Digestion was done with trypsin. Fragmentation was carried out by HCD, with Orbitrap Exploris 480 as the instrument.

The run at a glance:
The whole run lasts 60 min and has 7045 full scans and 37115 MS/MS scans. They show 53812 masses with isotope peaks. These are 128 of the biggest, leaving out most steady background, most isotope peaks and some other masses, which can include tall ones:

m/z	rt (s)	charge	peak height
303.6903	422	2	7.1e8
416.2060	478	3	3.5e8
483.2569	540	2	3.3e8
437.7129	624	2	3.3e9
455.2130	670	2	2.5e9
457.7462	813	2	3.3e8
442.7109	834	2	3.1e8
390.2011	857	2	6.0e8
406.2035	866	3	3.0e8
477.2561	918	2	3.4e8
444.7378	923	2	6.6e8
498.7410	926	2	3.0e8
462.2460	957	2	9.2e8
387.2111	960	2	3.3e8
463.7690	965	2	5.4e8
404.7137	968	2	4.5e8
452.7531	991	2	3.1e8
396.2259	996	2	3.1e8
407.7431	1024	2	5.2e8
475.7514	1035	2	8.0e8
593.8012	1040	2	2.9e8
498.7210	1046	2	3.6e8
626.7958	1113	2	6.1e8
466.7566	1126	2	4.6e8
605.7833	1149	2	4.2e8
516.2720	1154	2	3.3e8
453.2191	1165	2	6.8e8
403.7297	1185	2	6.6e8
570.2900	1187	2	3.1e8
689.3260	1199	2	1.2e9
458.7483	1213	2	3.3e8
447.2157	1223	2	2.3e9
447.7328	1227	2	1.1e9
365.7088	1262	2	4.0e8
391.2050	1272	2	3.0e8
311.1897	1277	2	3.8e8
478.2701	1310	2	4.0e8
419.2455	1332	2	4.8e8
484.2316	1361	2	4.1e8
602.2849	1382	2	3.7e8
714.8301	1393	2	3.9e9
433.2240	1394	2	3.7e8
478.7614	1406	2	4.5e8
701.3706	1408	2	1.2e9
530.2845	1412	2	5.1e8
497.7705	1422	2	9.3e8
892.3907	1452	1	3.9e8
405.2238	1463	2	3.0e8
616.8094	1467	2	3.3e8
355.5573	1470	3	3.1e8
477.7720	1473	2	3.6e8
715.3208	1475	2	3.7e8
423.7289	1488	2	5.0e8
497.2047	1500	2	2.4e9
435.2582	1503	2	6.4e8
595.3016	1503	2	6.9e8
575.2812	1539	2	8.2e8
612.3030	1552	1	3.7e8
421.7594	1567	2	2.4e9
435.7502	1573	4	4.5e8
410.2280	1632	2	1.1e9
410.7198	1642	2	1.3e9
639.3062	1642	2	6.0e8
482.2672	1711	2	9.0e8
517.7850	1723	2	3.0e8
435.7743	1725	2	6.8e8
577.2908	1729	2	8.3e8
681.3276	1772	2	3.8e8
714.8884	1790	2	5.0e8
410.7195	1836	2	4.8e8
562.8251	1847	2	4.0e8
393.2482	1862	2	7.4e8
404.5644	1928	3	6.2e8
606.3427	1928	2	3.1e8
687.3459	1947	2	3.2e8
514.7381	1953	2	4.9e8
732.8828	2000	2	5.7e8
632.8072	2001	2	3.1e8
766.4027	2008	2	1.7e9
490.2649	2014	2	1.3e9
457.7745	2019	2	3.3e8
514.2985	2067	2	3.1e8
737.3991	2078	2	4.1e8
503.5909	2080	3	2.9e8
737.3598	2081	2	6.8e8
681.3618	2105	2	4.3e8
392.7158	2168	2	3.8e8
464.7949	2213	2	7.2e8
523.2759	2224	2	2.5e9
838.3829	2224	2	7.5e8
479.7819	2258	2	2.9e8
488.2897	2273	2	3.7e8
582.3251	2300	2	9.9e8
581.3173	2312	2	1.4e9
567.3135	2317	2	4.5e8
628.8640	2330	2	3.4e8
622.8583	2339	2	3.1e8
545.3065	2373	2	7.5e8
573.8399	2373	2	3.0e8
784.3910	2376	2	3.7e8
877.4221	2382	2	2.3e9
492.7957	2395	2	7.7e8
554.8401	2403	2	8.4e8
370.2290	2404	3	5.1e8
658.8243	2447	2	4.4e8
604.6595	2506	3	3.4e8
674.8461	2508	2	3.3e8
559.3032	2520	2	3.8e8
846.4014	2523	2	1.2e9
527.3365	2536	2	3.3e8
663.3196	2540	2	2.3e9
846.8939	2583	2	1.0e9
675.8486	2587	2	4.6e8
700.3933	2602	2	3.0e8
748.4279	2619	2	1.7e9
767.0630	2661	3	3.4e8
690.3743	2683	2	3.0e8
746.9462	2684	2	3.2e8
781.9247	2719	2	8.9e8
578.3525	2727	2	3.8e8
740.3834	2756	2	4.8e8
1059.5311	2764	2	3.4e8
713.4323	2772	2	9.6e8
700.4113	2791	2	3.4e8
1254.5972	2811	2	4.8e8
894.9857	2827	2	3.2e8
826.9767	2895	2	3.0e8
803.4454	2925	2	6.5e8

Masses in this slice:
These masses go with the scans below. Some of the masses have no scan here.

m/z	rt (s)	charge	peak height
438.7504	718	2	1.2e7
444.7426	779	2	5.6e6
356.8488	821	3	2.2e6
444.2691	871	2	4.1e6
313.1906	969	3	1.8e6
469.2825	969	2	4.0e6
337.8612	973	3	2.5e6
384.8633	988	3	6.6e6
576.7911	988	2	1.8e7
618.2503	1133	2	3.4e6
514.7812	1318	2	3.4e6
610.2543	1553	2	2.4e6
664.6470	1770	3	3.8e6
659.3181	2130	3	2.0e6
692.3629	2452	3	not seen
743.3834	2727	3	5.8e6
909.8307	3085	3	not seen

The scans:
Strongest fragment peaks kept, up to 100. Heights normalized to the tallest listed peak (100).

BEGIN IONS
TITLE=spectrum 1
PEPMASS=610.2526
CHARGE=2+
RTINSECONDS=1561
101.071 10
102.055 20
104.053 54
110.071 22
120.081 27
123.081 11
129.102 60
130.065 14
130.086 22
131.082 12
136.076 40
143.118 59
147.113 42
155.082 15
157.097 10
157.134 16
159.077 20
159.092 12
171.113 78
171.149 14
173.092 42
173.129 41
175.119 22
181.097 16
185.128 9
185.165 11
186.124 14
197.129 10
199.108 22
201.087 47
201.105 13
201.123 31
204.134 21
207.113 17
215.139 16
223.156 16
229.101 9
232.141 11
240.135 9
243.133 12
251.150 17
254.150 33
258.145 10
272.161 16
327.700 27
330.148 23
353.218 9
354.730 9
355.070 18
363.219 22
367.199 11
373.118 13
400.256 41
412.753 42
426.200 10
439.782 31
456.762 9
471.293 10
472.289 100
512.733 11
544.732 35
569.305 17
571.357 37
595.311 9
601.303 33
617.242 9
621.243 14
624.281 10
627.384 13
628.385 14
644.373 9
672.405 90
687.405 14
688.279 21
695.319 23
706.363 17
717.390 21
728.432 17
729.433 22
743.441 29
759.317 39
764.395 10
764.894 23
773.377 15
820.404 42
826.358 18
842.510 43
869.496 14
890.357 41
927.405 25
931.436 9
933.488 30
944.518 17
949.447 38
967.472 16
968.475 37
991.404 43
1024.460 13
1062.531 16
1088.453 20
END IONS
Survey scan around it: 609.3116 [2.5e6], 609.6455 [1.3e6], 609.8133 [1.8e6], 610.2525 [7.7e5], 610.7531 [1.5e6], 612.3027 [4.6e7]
Proposed peptides:
- MPTMAAM(ox)C(cam)YK - 0.99
Ion assignments: 129.102: y1-H2O+; 104.053: immonium M; 991.404: y8+; 147.113: y1+; 890.357: y7+; 136.076: immonium Y; 759.317: y6+; 544.732: y9++; 927.405: y8-CH4SO+; 695.319: y6-CH4SO+; 330.148: b3+; 130.086: y1-NH3+; 688.279: y5+; 1088.453: y9+; 826.358: y7-CH4SO+; 1024.460: y9-CH4SO+; 201.105: a2+; 512.733: y9-CH4SO++; 624.281: y5-CH4SO+; 229.101: b2+; 617.242: y4+

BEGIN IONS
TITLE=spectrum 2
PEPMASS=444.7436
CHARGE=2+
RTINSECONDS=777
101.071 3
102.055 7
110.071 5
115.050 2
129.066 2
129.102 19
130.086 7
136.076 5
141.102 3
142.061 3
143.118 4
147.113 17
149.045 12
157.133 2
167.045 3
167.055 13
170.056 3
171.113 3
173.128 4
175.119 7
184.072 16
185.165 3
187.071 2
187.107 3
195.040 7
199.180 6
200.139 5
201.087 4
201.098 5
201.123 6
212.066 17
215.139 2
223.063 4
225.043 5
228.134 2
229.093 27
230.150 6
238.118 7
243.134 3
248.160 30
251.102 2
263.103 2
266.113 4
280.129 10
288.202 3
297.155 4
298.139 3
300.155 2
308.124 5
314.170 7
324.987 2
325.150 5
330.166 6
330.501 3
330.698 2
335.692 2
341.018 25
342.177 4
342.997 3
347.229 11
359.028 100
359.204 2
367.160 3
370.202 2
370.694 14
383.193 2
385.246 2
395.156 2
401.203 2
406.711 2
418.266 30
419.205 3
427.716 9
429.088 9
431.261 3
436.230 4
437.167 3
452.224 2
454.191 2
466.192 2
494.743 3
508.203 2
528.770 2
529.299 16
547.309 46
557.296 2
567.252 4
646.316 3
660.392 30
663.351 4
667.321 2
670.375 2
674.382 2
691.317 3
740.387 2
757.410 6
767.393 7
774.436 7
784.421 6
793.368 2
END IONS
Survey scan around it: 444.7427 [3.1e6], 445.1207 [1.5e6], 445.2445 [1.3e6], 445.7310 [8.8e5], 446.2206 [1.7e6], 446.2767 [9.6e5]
Proposed peptides:
- NNIEAVTK - 0.99
Ion assignments: 547.309: y5+; 248.160: y2+; 418.266: y4+; 660.392: y6+; 229.093: b2+; 129.102: y1-H2O+; 147.113: y1+; 212.066: b2-NH3+; 529.299: y5-H2O+; 347.229: y3+; 130.086: y1-NH3+; 314.170: internal IEA; 102.055: immonium E; 774.436: y7+; 201.123: y4-NH3++; 757.410: y7-NH3+; 230.150: y2-H2O+; 201.098: a2+; 325.150: b3-NH3+; 342.177: b3+; 436.230: precursor-NH3++; 454.191: b4-NH3+; 300.155: internal EAV; 401.203: internal EAVT; 330.698: y6++

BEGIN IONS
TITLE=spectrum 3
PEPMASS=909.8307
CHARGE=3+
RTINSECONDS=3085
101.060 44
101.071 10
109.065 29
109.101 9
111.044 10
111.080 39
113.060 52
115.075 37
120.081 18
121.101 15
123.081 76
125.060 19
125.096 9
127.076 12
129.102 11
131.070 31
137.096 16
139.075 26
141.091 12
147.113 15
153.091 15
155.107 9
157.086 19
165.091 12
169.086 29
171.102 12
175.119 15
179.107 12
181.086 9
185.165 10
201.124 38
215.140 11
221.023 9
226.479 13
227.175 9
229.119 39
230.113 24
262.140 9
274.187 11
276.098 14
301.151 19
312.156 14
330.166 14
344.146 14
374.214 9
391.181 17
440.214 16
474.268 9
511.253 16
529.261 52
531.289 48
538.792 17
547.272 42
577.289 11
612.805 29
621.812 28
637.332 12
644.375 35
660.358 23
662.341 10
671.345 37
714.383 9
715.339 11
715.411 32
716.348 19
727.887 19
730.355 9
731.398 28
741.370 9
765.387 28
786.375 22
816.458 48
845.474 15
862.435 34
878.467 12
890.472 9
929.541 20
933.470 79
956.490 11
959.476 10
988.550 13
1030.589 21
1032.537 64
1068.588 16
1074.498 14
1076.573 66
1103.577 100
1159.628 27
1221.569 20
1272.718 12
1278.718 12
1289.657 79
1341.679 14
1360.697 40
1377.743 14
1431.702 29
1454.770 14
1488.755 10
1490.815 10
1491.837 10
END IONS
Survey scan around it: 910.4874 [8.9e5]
Proposed peptides:
- VTGSLHM(ox)TVQTAVLIETLTALGAEVR with an M+1 precursor - 0.99
Ion assignments: 816.458: y8+; 531.289: y5+; 201.124: b2+; 671.345: b13++; 644.375: y6+; 715.411: y7+; 612.805: b12-H2O++; 621.812: b12++; 1159.628: y11+; 1030.589: y10+; 929.541: y9+; 727.887: b14++; 301.151: internal QTA; 175.119: y1+; 1454.770: b14+; 1341.679: b13+; 1272.718: y12+; 274.187: y2+; 577.289: b11-H2O++; 662.341: b13-H2O++; 101.071: immonium Q; 474.268: y4+; 890.472: b17-H2O++

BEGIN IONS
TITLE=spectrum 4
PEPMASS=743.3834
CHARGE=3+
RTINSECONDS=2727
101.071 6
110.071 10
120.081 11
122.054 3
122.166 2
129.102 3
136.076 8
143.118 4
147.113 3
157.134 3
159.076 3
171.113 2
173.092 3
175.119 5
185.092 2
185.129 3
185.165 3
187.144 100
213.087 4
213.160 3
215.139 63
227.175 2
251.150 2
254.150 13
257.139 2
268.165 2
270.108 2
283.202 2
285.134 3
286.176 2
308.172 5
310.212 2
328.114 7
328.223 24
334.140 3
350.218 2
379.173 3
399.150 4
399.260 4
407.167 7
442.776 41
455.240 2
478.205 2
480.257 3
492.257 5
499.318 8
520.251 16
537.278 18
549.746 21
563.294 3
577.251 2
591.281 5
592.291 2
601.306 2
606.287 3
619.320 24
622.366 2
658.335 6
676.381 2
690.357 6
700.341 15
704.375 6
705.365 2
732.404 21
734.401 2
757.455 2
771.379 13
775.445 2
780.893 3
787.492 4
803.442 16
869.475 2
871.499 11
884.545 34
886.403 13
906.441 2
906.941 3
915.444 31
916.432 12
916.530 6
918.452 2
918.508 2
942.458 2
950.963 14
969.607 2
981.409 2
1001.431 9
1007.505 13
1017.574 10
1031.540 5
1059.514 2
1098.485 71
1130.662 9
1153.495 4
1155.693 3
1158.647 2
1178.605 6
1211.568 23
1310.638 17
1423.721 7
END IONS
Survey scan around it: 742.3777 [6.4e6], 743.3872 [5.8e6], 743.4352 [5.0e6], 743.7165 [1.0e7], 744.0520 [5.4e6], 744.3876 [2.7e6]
Proposed peptides:
- TLLAPGDHLVIPDDAYGGTFR - 0.99
Ion assignments: 187.144: a2+; 1098.485: y10+; 215.139: b2+; 915.444: y17++; 619.320: internal PGDHLV; 328.223: b3+; 1211.568: y11+; 549.746: y10++; 537.278: y5+; 1310.638: y12+; 520.251: y5-NH3+; 700.341: y6+; 950.963: y18++; 1007.505: y19++; 886.403: y8+; 771.379: y7+; 120.081: immonium F; 1017.574: b10+; 110.071: immonium H; 1130.662: b11+; 1001.431: y9+; 136.076: immonium Y; 407.167: internal PGDH; 1423.721: y13+; 328.114: internal PDD; 175.119: y1+; 399.260: b4+; 213.087: internal PD; 399.150: internal PDDA; 157.134: internal LA-CO; 906.941: y17-H2O++ M+1; 606.287: y11++; 780.893: y14++; 185.165: internal LV-CO; 185.129: internal LA; 480.257: y4+; 213.160: internal LV; 159.076: internal GT; 350.218: internal HLV; 918.508: b9+; 906.441: y17-H2O++; 270.108: internal PGD; 185.092: internal PD-CO; 227.175: internal LL; 942.458: y18-NH3++; 251.150: internal HL; 310.212: b3-H2O+

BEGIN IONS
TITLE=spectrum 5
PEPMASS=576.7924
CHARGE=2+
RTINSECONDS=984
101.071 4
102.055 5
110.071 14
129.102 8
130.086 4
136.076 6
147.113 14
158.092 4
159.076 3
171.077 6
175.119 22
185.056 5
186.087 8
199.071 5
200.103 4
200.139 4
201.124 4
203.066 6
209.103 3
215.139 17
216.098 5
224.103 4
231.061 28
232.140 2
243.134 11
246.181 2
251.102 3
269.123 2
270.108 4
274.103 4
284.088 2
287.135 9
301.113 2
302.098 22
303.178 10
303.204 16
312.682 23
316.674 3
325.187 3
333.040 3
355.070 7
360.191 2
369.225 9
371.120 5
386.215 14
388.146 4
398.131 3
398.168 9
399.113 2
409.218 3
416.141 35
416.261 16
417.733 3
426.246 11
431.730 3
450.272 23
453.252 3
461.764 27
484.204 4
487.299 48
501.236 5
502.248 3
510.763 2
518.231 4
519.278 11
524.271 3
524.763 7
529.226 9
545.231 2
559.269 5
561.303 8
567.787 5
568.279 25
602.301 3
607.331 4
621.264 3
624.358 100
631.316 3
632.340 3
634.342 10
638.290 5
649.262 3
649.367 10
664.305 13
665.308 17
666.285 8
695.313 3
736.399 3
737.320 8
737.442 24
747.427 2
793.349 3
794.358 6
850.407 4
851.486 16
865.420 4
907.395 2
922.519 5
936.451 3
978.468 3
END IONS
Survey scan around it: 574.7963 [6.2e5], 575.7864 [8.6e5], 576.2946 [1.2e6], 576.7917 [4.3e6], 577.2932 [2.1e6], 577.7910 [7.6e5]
Proposed peptides:
- DDANIHAIQR - 0.99
Ion assignments: 624.358: y5+; 487.299: y4+; 416.141: b4+; 231.061: b2+; 461.764: y8++; 568.279: precursor-NH3++; 737.442: y6+; 312.682: y5++; 175.119: y1+; 302.098: b3+; 851.486: y7+; 416.261: y3+; 110.071: immonium H; 426.246: y7++; 519.278: y9++; 303.178: y2+; 369.225: y6++; 529.226: b5+; 666.285: b6+; 186.087: internal AN; 737.320: b7+; 203.066: a2+; 567.787: precursor-H2O++; 922.519: y8+; 638.290: a6+; 388.146: a4+; 101.071: immonium Q; 607.331: y5-NH3+; 158.092: y1-NH3+; 850.407: b8+; 274.103: a3+; 453.252: y8-NH3++; 398.131: b4-H2O+; 417.733: y7-NH3++; 209.103: internal HA; 649.262: b6-NH3+; 978.468: b9+; 510.763: y9-NH3++; 399.113: b4-NH3+; 284.088: b3-H2O+; 301.113: internal DAN

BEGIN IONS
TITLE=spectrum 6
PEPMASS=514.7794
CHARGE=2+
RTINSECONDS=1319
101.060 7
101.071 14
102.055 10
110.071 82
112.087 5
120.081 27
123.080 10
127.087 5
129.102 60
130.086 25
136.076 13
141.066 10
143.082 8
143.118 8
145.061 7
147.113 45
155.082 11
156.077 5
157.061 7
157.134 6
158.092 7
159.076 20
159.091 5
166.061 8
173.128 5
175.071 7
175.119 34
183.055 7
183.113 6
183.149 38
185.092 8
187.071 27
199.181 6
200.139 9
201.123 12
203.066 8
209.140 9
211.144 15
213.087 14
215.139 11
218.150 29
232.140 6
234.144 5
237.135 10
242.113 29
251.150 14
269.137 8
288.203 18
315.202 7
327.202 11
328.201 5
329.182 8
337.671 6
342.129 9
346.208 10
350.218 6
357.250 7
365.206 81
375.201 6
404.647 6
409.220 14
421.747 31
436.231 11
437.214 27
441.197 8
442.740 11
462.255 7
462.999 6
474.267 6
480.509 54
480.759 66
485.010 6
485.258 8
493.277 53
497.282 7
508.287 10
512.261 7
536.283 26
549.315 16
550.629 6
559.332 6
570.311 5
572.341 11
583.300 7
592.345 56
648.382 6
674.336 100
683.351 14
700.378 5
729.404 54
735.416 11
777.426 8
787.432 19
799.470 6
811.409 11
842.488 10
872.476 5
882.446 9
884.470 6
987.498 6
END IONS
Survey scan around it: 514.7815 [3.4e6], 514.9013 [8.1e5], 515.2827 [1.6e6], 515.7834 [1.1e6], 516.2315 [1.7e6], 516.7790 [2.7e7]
Proposed peptides:
- GEIHVFQAK - 0.99
Ion assignments: 110.071: immonium H; 365.206: y6++; 129.102: y1-H2O+; 592.345: y5+; 729.404: y6+; 493.277: y4+; 147.113: y1+; 421.747: y7++; 218.150: y2+; 187.071: b2+; 120.081: immonium F; 437.214: b4+; 536.283: b5+; 130.086: y1-NH3+; 159.076: a2+; 251.150: internal IH; 409.220: a4+; 683.351: b6+; 101.071: immonium Q; 201.123: y2-NH3+; 811.409: b7+; 102.055: immonium E; 237.135: internal HV; 508.287: a5+; 346.208: y3+; 842.488: y7+; 200.139: y2-H2O+; 882.446: b8+; 209.140: internal HV-CO; 329.182: y3-NH3+; 512.261: internal HVFQ; 375.201: internal VFQ; 350.218: internal IHV; 328.201: y3-H2O+

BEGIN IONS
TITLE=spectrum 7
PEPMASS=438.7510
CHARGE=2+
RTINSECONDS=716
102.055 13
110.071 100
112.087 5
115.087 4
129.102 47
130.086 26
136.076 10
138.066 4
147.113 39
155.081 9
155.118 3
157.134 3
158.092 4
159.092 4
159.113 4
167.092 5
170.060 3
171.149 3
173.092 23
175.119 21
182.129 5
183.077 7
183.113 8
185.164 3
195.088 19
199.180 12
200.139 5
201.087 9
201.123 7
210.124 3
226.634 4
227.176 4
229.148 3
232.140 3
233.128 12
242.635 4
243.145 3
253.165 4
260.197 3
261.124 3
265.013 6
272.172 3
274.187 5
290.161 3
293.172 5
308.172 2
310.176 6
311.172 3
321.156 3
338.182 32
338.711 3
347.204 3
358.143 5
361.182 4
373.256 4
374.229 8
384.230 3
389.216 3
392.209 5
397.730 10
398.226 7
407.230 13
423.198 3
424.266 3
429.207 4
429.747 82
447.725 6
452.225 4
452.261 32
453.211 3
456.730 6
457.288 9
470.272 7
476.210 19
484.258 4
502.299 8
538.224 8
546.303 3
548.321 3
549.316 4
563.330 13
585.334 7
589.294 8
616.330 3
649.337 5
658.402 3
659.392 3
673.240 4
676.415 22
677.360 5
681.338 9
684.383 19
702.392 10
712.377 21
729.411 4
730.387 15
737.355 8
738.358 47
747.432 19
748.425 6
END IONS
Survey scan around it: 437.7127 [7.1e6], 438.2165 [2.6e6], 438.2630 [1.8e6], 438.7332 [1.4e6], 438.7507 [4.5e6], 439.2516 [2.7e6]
Proposed peptides:
- EALRPYK - 0.99
Ion assignments: 429.747: precursor-H2O++; 129.102: y1-H2O+; 147.113: y1+; 452.261: b4-H2O+; 130.086: y1-NH3+; 173.092: a2+; 676.415: y5+; 712.377: b6-H2O+; 730.387: b6+; 563.330: y4+; 102.055: a1+; 407.230: y3+; 136.076: immonium Y; 702.392: a6+; 201.087: b2+; 374.229: y6++; 470.272: b4+; 183.077: b2-H2O+; 310.176: y2+; 112.087: immonium R-NH3; 549.316: b5-H2O+; 226.634: b4-H2O++; 389.216: y3-H2O+; 338.711: y5++; 659.392: y5-NH3+; 546.303: y4-NH3+

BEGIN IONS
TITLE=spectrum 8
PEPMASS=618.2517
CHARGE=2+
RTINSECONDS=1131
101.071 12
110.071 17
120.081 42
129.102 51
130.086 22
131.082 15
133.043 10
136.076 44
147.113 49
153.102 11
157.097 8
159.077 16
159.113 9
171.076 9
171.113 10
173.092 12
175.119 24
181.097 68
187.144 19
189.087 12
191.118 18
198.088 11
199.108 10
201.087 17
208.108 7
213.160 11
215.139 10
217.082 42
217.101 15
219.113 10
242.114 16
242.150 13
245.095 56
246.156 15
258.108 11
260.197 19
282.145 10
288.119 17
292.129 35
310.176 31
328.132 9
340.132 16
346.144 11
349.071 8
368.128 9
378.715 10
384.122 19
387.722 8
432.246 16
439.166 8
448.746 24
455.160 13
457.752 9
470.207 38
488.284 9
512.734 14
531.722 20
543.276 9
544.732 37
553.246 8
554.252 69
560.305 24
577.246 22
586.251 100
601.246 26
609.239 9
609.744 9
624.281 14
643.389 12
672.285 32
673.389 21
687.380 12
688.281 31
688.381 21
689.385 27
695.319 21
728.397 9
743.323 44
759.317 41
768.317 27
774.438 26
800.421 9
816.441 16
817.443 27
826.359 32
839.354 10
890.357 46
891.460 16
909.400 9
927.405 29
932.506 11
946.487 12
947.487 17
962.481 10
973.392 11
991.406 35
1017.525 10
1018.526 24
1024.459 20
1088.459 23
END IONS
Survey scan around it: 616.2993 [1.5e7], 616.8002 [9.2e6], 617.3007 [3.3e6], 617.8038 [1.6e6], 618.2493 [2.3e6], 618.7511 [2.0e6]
Relative to scan 1, this peptide measures about 16.00 Da heavier. The peaks in common include that scan's y1+, y7+, y8+, y9+ and y9++. Moved by the same mass: scan 1's b2+ to 245.095, b3+ to 346.144.
Proposed peptides:
- M(ox)PTM(ox)AAMC(cam)YK - 0.80
- M(ox)PTMAAM(ox)C(cam)YK - 0.15
Ion assignments for the first candidate: 586.251: precursor-CH4SO++; 181.097: b2-CH4SO+; 245.095: b2+; 129.102: y1-H2O+; 147.113: y1+; 890.357: y7+; 136.076: immonium Y; 743.323: y6+; 470.207: y3+; 544.732: y9++; 991.406: y8+; 826.359: y7-CH4SO+; 672.285: y5+; 310.176: y2+; 927.405: y8-CH4SO+; 601.246: y4+; 1088.459: y9+; 130.086: y1-NH3+; 1024.459: y9-CH4SO+; 217.101: a2+; 512.734: y9-CH4SO++; 346.144: b3+; 973.392: y8-H2O+; 133.043: immonium C(cam); 282.145: b3-CH4SO+; 609.744: precursor-H2O++ M+1; 328.132: b3-H2O+; 609.239: precursor-H2O++

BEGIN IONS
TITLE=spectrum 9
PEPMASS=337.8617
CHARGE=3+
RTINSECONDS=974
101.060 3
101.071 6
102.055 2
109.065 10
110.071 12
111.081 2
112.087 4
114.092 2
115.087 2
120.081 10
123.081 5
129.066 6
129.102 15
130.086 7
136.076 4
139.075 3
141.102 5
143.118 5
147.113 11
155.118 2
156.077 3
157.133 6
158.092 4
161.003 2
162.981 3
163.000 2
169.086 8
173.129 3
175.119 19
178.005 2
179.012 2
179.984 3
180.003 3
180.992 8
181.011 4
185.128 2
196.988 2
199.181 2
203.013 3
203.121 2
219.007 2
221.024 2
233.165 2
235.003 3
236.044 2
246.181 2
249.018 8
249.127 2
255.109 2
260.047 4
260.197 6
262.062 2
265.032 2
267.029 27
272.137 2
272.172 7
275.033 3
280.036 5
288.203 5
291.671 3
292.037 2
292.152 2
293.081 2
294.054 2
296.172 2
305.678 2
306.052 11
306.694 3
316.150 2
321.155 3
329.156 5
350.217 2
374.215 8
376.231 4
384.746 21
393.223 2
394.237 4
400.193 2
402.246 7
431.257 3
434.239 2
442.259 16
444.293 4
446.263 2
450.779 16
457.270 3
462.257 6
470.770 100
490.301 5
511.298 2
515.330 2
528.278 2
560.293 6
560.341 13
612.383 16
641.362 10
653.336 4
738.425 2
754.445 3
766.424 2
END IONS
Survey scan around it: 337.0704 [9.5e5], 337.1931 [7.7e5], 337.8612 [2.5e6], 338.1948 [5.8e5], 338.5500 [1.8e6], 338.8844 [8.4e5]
Proposed peptides:
- AGDRPINLR - 0.99
Ion assignments: 470.770: y8++; 384.746: y6++; 175.119: y1+; 612.383: y5+; 442.259: y7++; 402.246: y3+; 462.257: y8-NH3++; 101.071: a2+; 129.066: b2+; 288.203: y2+; 329.156: internal GDR; 112.087: immonium R-NH3; 376.231: y6-NH3++; 158.092: y1-NH3+; 306.694: y5++; 249.127: b5++; 515.330: y4+; 400.193: b4+

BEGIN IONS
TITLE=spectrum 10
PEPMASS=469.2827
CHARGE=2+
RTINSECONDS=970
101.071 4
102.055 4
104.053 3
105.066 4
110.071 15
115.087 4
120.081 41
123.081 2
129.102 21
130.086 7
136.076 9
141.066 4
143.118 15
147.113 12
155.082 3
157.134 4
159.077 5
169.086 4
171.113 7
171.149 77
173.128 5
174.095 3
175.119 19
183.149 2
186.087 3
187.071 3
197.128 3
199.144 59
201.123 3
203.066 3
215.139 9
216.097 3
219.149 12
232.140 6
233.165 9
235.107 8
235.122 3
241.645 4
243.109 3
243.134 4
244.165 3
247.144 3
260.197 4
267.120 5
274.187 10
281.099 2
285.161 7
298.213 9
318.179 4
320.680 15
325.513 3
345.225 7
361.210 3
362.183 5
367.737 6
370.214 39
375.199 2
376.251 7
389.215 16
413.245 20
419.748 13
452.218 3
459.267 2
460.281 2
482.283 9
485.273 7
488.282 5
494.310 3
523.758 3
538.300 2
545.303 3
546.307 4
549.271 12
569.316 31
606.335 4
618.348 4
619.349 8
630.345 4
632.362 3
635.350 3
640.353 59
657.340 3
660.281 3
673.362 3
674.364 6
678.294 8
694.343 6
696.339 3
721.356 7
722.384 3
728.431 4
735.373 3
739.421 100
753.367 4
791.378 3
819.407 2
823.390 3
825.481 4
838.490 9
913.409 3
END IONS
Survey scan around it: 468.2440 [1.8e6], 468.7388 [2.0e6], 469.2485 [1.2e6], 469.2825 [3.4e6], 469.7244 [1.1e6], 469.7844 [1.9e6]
Proposed peptides:
- VVVASHLGR - 0.99
Ion assignments: 739.421: y7+; 171.149: a2+; 199.144: b2+; 640.353: y6+; 370.214: y7++; 569.316: y5+; 175.119: y1+; 110.071: immonium H; 320.680: y6++; 143.118: internal VA-CO; 419.748: y8++; 482.283: y4+; 838.490: y8+; 298.213: b3+; 285.161: y5++; 171.113: internal VA; 345.225: y3+; 232.140: y2+; 159.077: internal AS; 141.066: internal AS-H2O; 241.645: y4++; 361.210: y7-H2O++; 460.281: precursor-H2O++

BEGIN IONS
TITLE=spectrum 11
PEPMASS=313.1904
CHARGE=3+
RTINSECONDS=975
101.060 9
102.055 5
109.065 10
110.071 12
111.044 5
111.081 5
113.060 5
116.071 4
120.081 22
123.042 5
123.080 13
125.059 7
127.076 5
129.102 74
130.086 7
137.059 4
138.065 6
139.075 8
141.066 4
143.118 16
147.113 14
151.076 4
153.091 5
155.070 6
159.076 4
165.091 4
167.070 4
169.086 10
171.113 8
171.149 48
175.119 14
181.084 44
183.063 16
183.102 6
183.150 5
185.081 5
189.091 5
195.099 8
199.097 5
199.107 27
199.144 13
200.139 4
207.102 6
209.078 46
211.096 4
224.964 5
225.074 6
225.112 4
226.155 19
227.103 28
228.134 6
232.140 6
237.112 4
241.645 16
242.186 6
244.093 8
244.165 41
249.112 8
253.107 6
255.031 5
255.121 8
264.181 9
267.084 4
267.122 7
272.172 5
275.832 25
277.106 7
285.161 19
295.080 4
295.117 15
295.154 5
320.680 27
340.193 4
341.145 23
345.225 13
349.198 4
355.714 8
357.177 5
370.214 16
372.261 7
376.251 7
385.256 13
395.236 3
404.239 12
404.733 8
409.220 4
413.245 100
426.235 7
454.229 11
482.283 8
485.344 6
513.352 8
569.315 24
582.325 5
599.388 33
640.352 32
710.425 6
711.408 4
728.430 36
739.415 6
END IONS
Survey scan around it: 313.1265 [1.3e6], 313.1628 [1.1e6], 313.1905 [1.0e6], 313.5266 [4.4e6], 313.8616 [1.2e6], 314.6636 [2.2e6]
The same neutral mass as scan 10, in a different charge state and at about the same time. Recurring here: that scan's y4+, y4++, y5+, y5++, y6+, y6++, y7+ and y7++.
Proposed peptides:
- VVVASHLGR - 0.99
Ion assignments: 171.149: a2+; 640.352: y6+; 320.680: y6++; 569.315: y5+; 285.161: y5++; 370.214: y7++; 241.645: y4++; 175.119: y1+; 345.225: y3+; 199.144: b2+; 110.071: immonium H; 482.283: y4+; 232.140: y2+; 739.415: y7+; 409.220: internal ASHL

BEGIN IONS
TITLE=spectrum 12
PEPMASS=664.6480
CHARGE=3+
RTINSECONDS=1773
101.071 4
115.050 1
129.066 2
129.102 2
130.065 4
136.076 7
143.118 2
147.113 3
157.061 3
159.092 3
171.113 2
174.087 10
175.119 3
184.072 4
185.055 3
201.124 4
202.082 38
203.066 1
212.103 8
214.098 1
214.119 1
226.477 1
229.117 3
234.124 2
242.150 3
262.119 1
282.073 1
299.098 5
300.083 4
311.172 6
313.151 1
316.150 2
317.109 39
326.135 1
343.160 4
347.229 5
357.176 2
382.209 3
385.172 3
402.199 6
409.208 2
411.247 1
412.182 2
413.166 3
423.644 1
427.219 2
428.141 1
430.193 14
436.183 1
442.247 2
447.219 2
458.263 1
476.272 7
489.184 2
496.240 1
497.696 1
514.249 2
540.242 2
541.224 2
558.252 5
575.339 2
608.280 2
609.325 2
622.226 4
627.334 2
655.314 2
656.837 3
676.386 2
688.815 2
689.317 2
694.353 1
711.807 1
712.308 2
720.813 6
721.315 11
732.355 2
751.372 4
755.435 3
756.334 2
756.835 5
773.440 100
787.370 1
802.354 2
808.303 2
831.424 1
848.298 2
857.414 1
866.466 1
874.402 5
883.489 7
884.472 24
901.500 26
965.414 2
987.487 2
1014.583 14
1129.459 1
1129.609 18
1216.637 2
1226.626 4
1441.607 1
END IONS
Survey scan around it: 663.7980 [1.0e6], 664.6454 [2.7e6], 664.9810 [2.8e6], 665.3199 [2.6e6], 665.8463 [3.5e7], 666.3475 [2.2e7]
Proposed peptides:
- VAPNVAPGGTYYM(ox)EDVHR - 0.90
Ion assignments: 136.076: immonium Y; 720.813: y12++; 382.209: b4+; 175.119: y1+; 756.334: y13++; 655.314: y5+; 689.317: y12-CH4SO++ M+1; 712.308: y12-NH3++; 688.815: y12-CH4SO++; 965.414: y7+; 802.354: y6+; 171.113: b2+; 143.118: a2+; 711.807: y12-H2O++; 411.247: y3+

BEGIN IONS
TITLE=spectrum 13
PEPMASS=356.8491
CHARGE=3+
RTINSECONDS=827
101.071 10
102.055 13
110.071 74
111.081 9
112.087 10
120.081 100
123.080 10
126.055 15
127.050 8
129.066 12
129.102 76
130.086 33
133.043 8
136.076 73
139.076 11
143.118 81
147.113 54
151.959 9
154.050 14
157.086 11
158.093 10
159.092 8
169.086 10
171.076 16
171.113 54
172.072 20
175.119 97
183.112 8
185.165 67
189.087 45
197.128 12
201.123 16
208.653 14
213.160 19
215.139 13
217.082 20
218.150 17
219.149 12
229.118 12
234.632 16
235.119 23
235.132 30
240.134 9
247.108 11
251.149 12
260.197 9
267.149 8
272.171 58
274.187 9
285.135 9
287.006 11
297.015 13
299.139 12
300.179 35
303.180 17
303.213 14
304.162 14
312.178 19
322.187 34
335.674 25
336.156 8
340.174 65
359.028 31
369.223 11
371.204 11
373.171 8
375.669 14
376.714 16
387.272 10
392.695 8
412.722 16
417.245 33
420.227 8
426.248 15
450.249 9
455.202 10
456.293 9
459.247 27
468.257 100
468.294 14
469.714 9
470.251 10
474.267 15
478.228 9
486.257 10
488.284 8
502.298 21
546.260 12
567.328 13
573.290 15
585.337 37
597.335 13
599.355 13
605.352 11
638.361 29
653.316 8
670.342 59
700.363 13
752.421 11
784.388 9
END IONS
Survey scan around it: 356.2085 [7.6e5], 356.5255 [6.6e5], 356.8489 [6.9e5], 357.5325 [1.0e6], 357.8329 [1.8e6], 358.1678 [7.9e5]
Proposed peptides:
- LGNNPNFHR - 0.99
Ion assignments: 120.081: immonium F; 175.119: y1+; 143.118: a2+; 110.071: immonium H; 670.342: y5+; 171.113: b2+; 459.247: y3+; 335.674: y5++; 312.178: y2+; 573.290: y4+; 158.093: y1-NH3+; 112.087: immonium R-NH3; 478.228: y8++; 469.714: y8-NH3++; 784.388: y6+; 653.316: y5-NH3+; 392.695: y6++

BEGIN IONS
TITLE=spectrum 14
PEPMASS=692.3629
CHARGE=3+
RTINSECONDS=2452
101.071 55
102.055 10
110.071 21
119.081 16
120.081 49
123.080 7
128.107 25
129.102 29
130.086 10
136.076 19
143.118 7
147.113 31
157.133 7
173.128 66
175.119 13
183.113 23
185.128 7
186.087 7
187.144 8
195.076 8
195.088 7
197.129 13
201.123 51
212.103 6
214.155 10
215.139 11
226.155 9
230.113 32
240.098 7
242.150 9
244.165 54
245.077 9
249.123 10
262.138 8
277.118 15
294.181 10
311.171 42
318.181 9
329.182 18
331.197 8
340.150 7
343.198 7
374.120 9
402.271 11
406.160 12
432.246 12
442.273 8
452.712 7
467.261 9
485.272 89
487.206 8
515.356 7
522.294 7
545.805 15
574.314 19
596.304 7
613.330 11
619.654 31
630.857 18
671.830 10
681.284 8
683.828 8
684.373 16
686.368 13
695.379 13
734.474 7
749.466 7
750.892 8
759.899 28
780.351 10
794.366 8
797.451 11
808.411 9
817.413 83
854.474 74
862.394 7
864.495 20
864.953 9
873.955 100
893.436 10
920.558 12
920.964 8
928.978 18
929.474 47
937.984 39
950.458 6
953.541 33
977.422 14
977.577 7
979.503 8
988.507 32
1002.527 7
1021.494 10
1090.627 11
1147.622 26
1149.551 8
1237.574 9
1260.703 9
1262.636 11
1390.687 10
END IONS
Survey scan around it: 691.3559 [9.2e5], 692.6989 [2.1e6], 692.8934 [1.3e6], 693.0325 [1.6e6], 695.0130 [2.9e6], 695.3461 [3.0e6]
Proposed peptides:
- VTQLDEELGHVGLAQPGSPK - 0.99
Ion assignments: 873.955: y17++; 485.272: y5+; 817.413: y16++; 854.474: y9+; 173.128: a2+; 101.071: immonium Q; 244.165: y2+; 201.123: b2+; 929.474: y18-NH3++; 311.171: b3-H2O+; 937.984: y18++; 953.541: y10+; 230.113: internal TQ; 988.507: y19++; 147.113: y1+; 129.102: y1-H2O+; 759.899: y15++; 1147.622: y12+; 183.113: b2-H2O+; 110.071: immonium H; 574.314: y12++; 630.857: y13++; 928.978: y18-H2O++; 329.182: b3+; 684.373: y7+; 545.805: y11++; 695.379: y14++; 613.330: y6+; 797.451: y8+; 214.155: internal QL-CO; 130.086: y1-NH3+; 102.055: immonium E; 374.120: internal DEE; 242.150: internal QL; 808.411: y16-H2O++; 245.077: internal DE; 1260.703: y13+; 467.261: y5-H2O+; 864.953: y17-H2O++; 226.155: y2-H2O+; 979.503: y19-H2O++; 487.206: internal LDEE; 750.892: y15-H2O++; 331.197: y3+; 185.128: internal LA; 596.304: y6-NH3+; 157.133: internal LA-CO; 343.198: internal TQL; 195.088: internal GH; 212.103: internal TQ-H2O

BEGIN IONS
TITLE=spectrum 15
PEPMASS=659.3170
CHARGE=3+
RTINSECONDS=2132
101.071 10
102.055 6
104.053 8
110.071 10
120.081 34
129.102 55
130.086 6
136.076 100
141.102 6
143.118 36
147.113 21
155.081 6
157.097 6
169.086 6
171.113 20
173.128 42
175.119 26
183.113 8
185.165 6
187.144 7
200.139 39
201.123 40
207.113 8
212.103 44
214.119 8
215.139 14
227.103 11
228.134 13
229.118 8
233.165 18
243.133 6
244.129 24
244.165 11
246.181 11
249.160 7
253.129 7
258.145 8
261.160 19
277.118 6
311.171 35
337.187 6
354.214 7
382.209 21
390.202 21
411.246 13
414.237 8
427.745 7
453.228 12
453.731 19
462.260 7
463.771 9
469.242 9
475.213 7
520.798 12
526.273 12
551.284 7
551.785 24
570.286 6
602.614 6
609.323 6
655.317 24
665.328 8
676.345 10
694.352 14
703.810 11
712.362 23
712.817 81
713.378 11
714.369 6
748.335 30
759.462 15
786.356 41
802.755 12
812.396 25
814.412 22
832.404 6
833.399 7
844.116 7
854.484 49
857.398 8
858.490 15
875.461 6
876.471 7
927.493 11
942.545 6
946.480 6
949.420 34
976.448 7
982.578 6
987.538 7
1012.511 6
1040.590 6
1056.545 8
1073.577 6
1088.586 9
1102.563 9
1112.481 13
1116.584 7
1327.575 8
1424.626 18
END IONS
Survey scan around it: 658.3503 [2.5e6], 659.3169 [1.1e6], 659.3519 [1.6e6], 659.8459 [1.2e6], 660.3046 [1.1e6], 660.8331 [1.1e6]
Against scan 12, this peptide measures about 15.99 Da lighter. The peaks in common include scan 12's b2+, b4+, y1+, y3+ and y5+. Moved by the same mass, divided by the ion's charge: that scan's y6+ to 786.356, y7+ to 949.420, y12++ to 712.817, y13++ to 748.335.
Proposed peptides:
- VAPNVAPGGTYYMEDVHR - 0.99
Ion assignments: 136.076: immonium Y; 712.817: y12++; 212.103: internal PGG; 786.356: y6+; 143.118: a2+; 311.171: internal PNV; 949.420: y7+; 748.335: y13++; 175.119: y1+; 655.317: y5+; 382.209: b4+; 171.113: b2+; 1424.626: y12+; 1112.481: y8+; 411.246: y3+; 526.273: y4+; 703.810: y12-H2O++; 110.071: immonium H; 1327.575: y11+; 104.053: immonium M; 475.213: y7++; 354.214: a4+; 602.614: y16+++; 102.055: immonium E

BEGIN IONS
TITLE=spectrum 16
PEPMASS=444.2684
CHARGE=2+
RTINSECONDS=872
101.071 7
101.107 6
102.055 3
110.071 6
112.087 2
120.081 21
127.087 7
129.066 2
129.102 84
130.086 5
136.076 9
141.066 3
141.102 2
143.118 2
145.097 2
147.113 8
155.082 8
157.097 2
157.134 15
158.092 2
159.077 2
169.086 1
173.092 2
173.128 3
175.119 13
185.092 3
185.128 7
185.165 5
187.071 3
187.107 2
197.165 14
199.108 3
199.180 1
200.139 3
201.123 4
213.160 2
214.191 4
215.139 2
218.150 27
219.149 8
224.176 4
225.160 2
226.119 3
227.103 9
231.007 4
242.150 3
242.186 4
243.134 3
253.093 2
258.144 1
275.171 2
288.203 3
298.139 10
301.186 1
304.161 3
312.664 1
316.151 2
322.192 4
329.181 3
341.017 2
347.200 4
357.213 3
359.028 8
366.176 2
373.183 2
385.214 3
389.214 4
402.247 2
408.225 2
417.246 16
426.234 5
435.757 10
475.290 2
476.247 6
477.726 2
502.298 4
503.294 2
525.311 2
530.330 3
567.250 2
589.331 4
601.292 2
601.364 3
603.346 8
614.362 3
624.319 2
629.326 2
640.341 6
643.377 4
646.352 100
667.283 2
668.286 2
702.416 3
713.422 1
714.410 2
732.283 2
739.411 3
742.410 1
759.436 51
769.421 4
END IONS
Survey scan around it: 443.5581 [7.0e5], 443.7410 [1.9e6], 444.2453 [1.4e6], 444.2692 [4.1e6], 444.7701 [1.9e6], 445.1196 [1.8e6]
Proposed peptides:
- KIGLETAR - 0.99
Ion assignments: 646.352: y6+; 759.436: y7+; 175.119: y1+; 435.757: precursor-NH3++; 476.247: y4+; 101.107: a1+; 589.331: y5+; 347.200: y3+; 242.186: b2+; 214.191: a2+; 224.176: b2-H2O+; 102.055: immonium E; 357.213: b7++; 225.160: b2-NH3+; 158.092: y1-NH3+; 629.326: y6-NH3+; 112.087: immonium R-NH3; 742.410: y7-NH3+; 713.422: b7+
Probably co-isolated: ADVTLGGGAK, 2+, precursor 444.74. Ions: 147.113: y1+; 187.071: b2+; 218.150: y2+; 275.171: y3+; 389.214: y5+; 502.298: y6+; 603.346: y7+; 702.416: y8+

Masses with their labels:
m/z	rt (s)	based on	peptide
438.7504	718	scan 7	EALRPYK
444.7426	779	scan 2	NNIEAVTK
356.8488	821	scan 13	LGNNPNFHR
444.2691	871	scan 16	KIGLETAR
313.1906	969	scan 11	VVVASHLGR
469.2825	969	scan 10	VVVASHLGR
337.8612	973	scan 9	AGDRPINLR
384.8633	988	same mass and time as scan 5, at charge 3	DDANIHAIQR
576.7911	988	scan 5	DDANIHAIQR
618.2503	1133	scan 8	M(ox)PTM(ox)AAMC(cam)YK (site uncertain)
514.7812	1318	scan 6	GEIHVFQAK
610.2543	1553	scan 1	MPTMAAM(ox)C(cam)YK
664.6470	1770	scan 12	VAPNVAPGGTYYM(ox)EDVHR
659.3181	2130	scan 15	VAPNVAPGGTYYMEDVHR
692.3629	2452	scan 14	VTQLDEELGHVGLAQPGSPK
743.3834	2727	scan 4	TLLAPGDHLVIPDDAYGGTFR
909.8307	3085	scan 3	VTGSLHM(ox)TVQTAVLIETLTALGAEVR with an M+1 precursor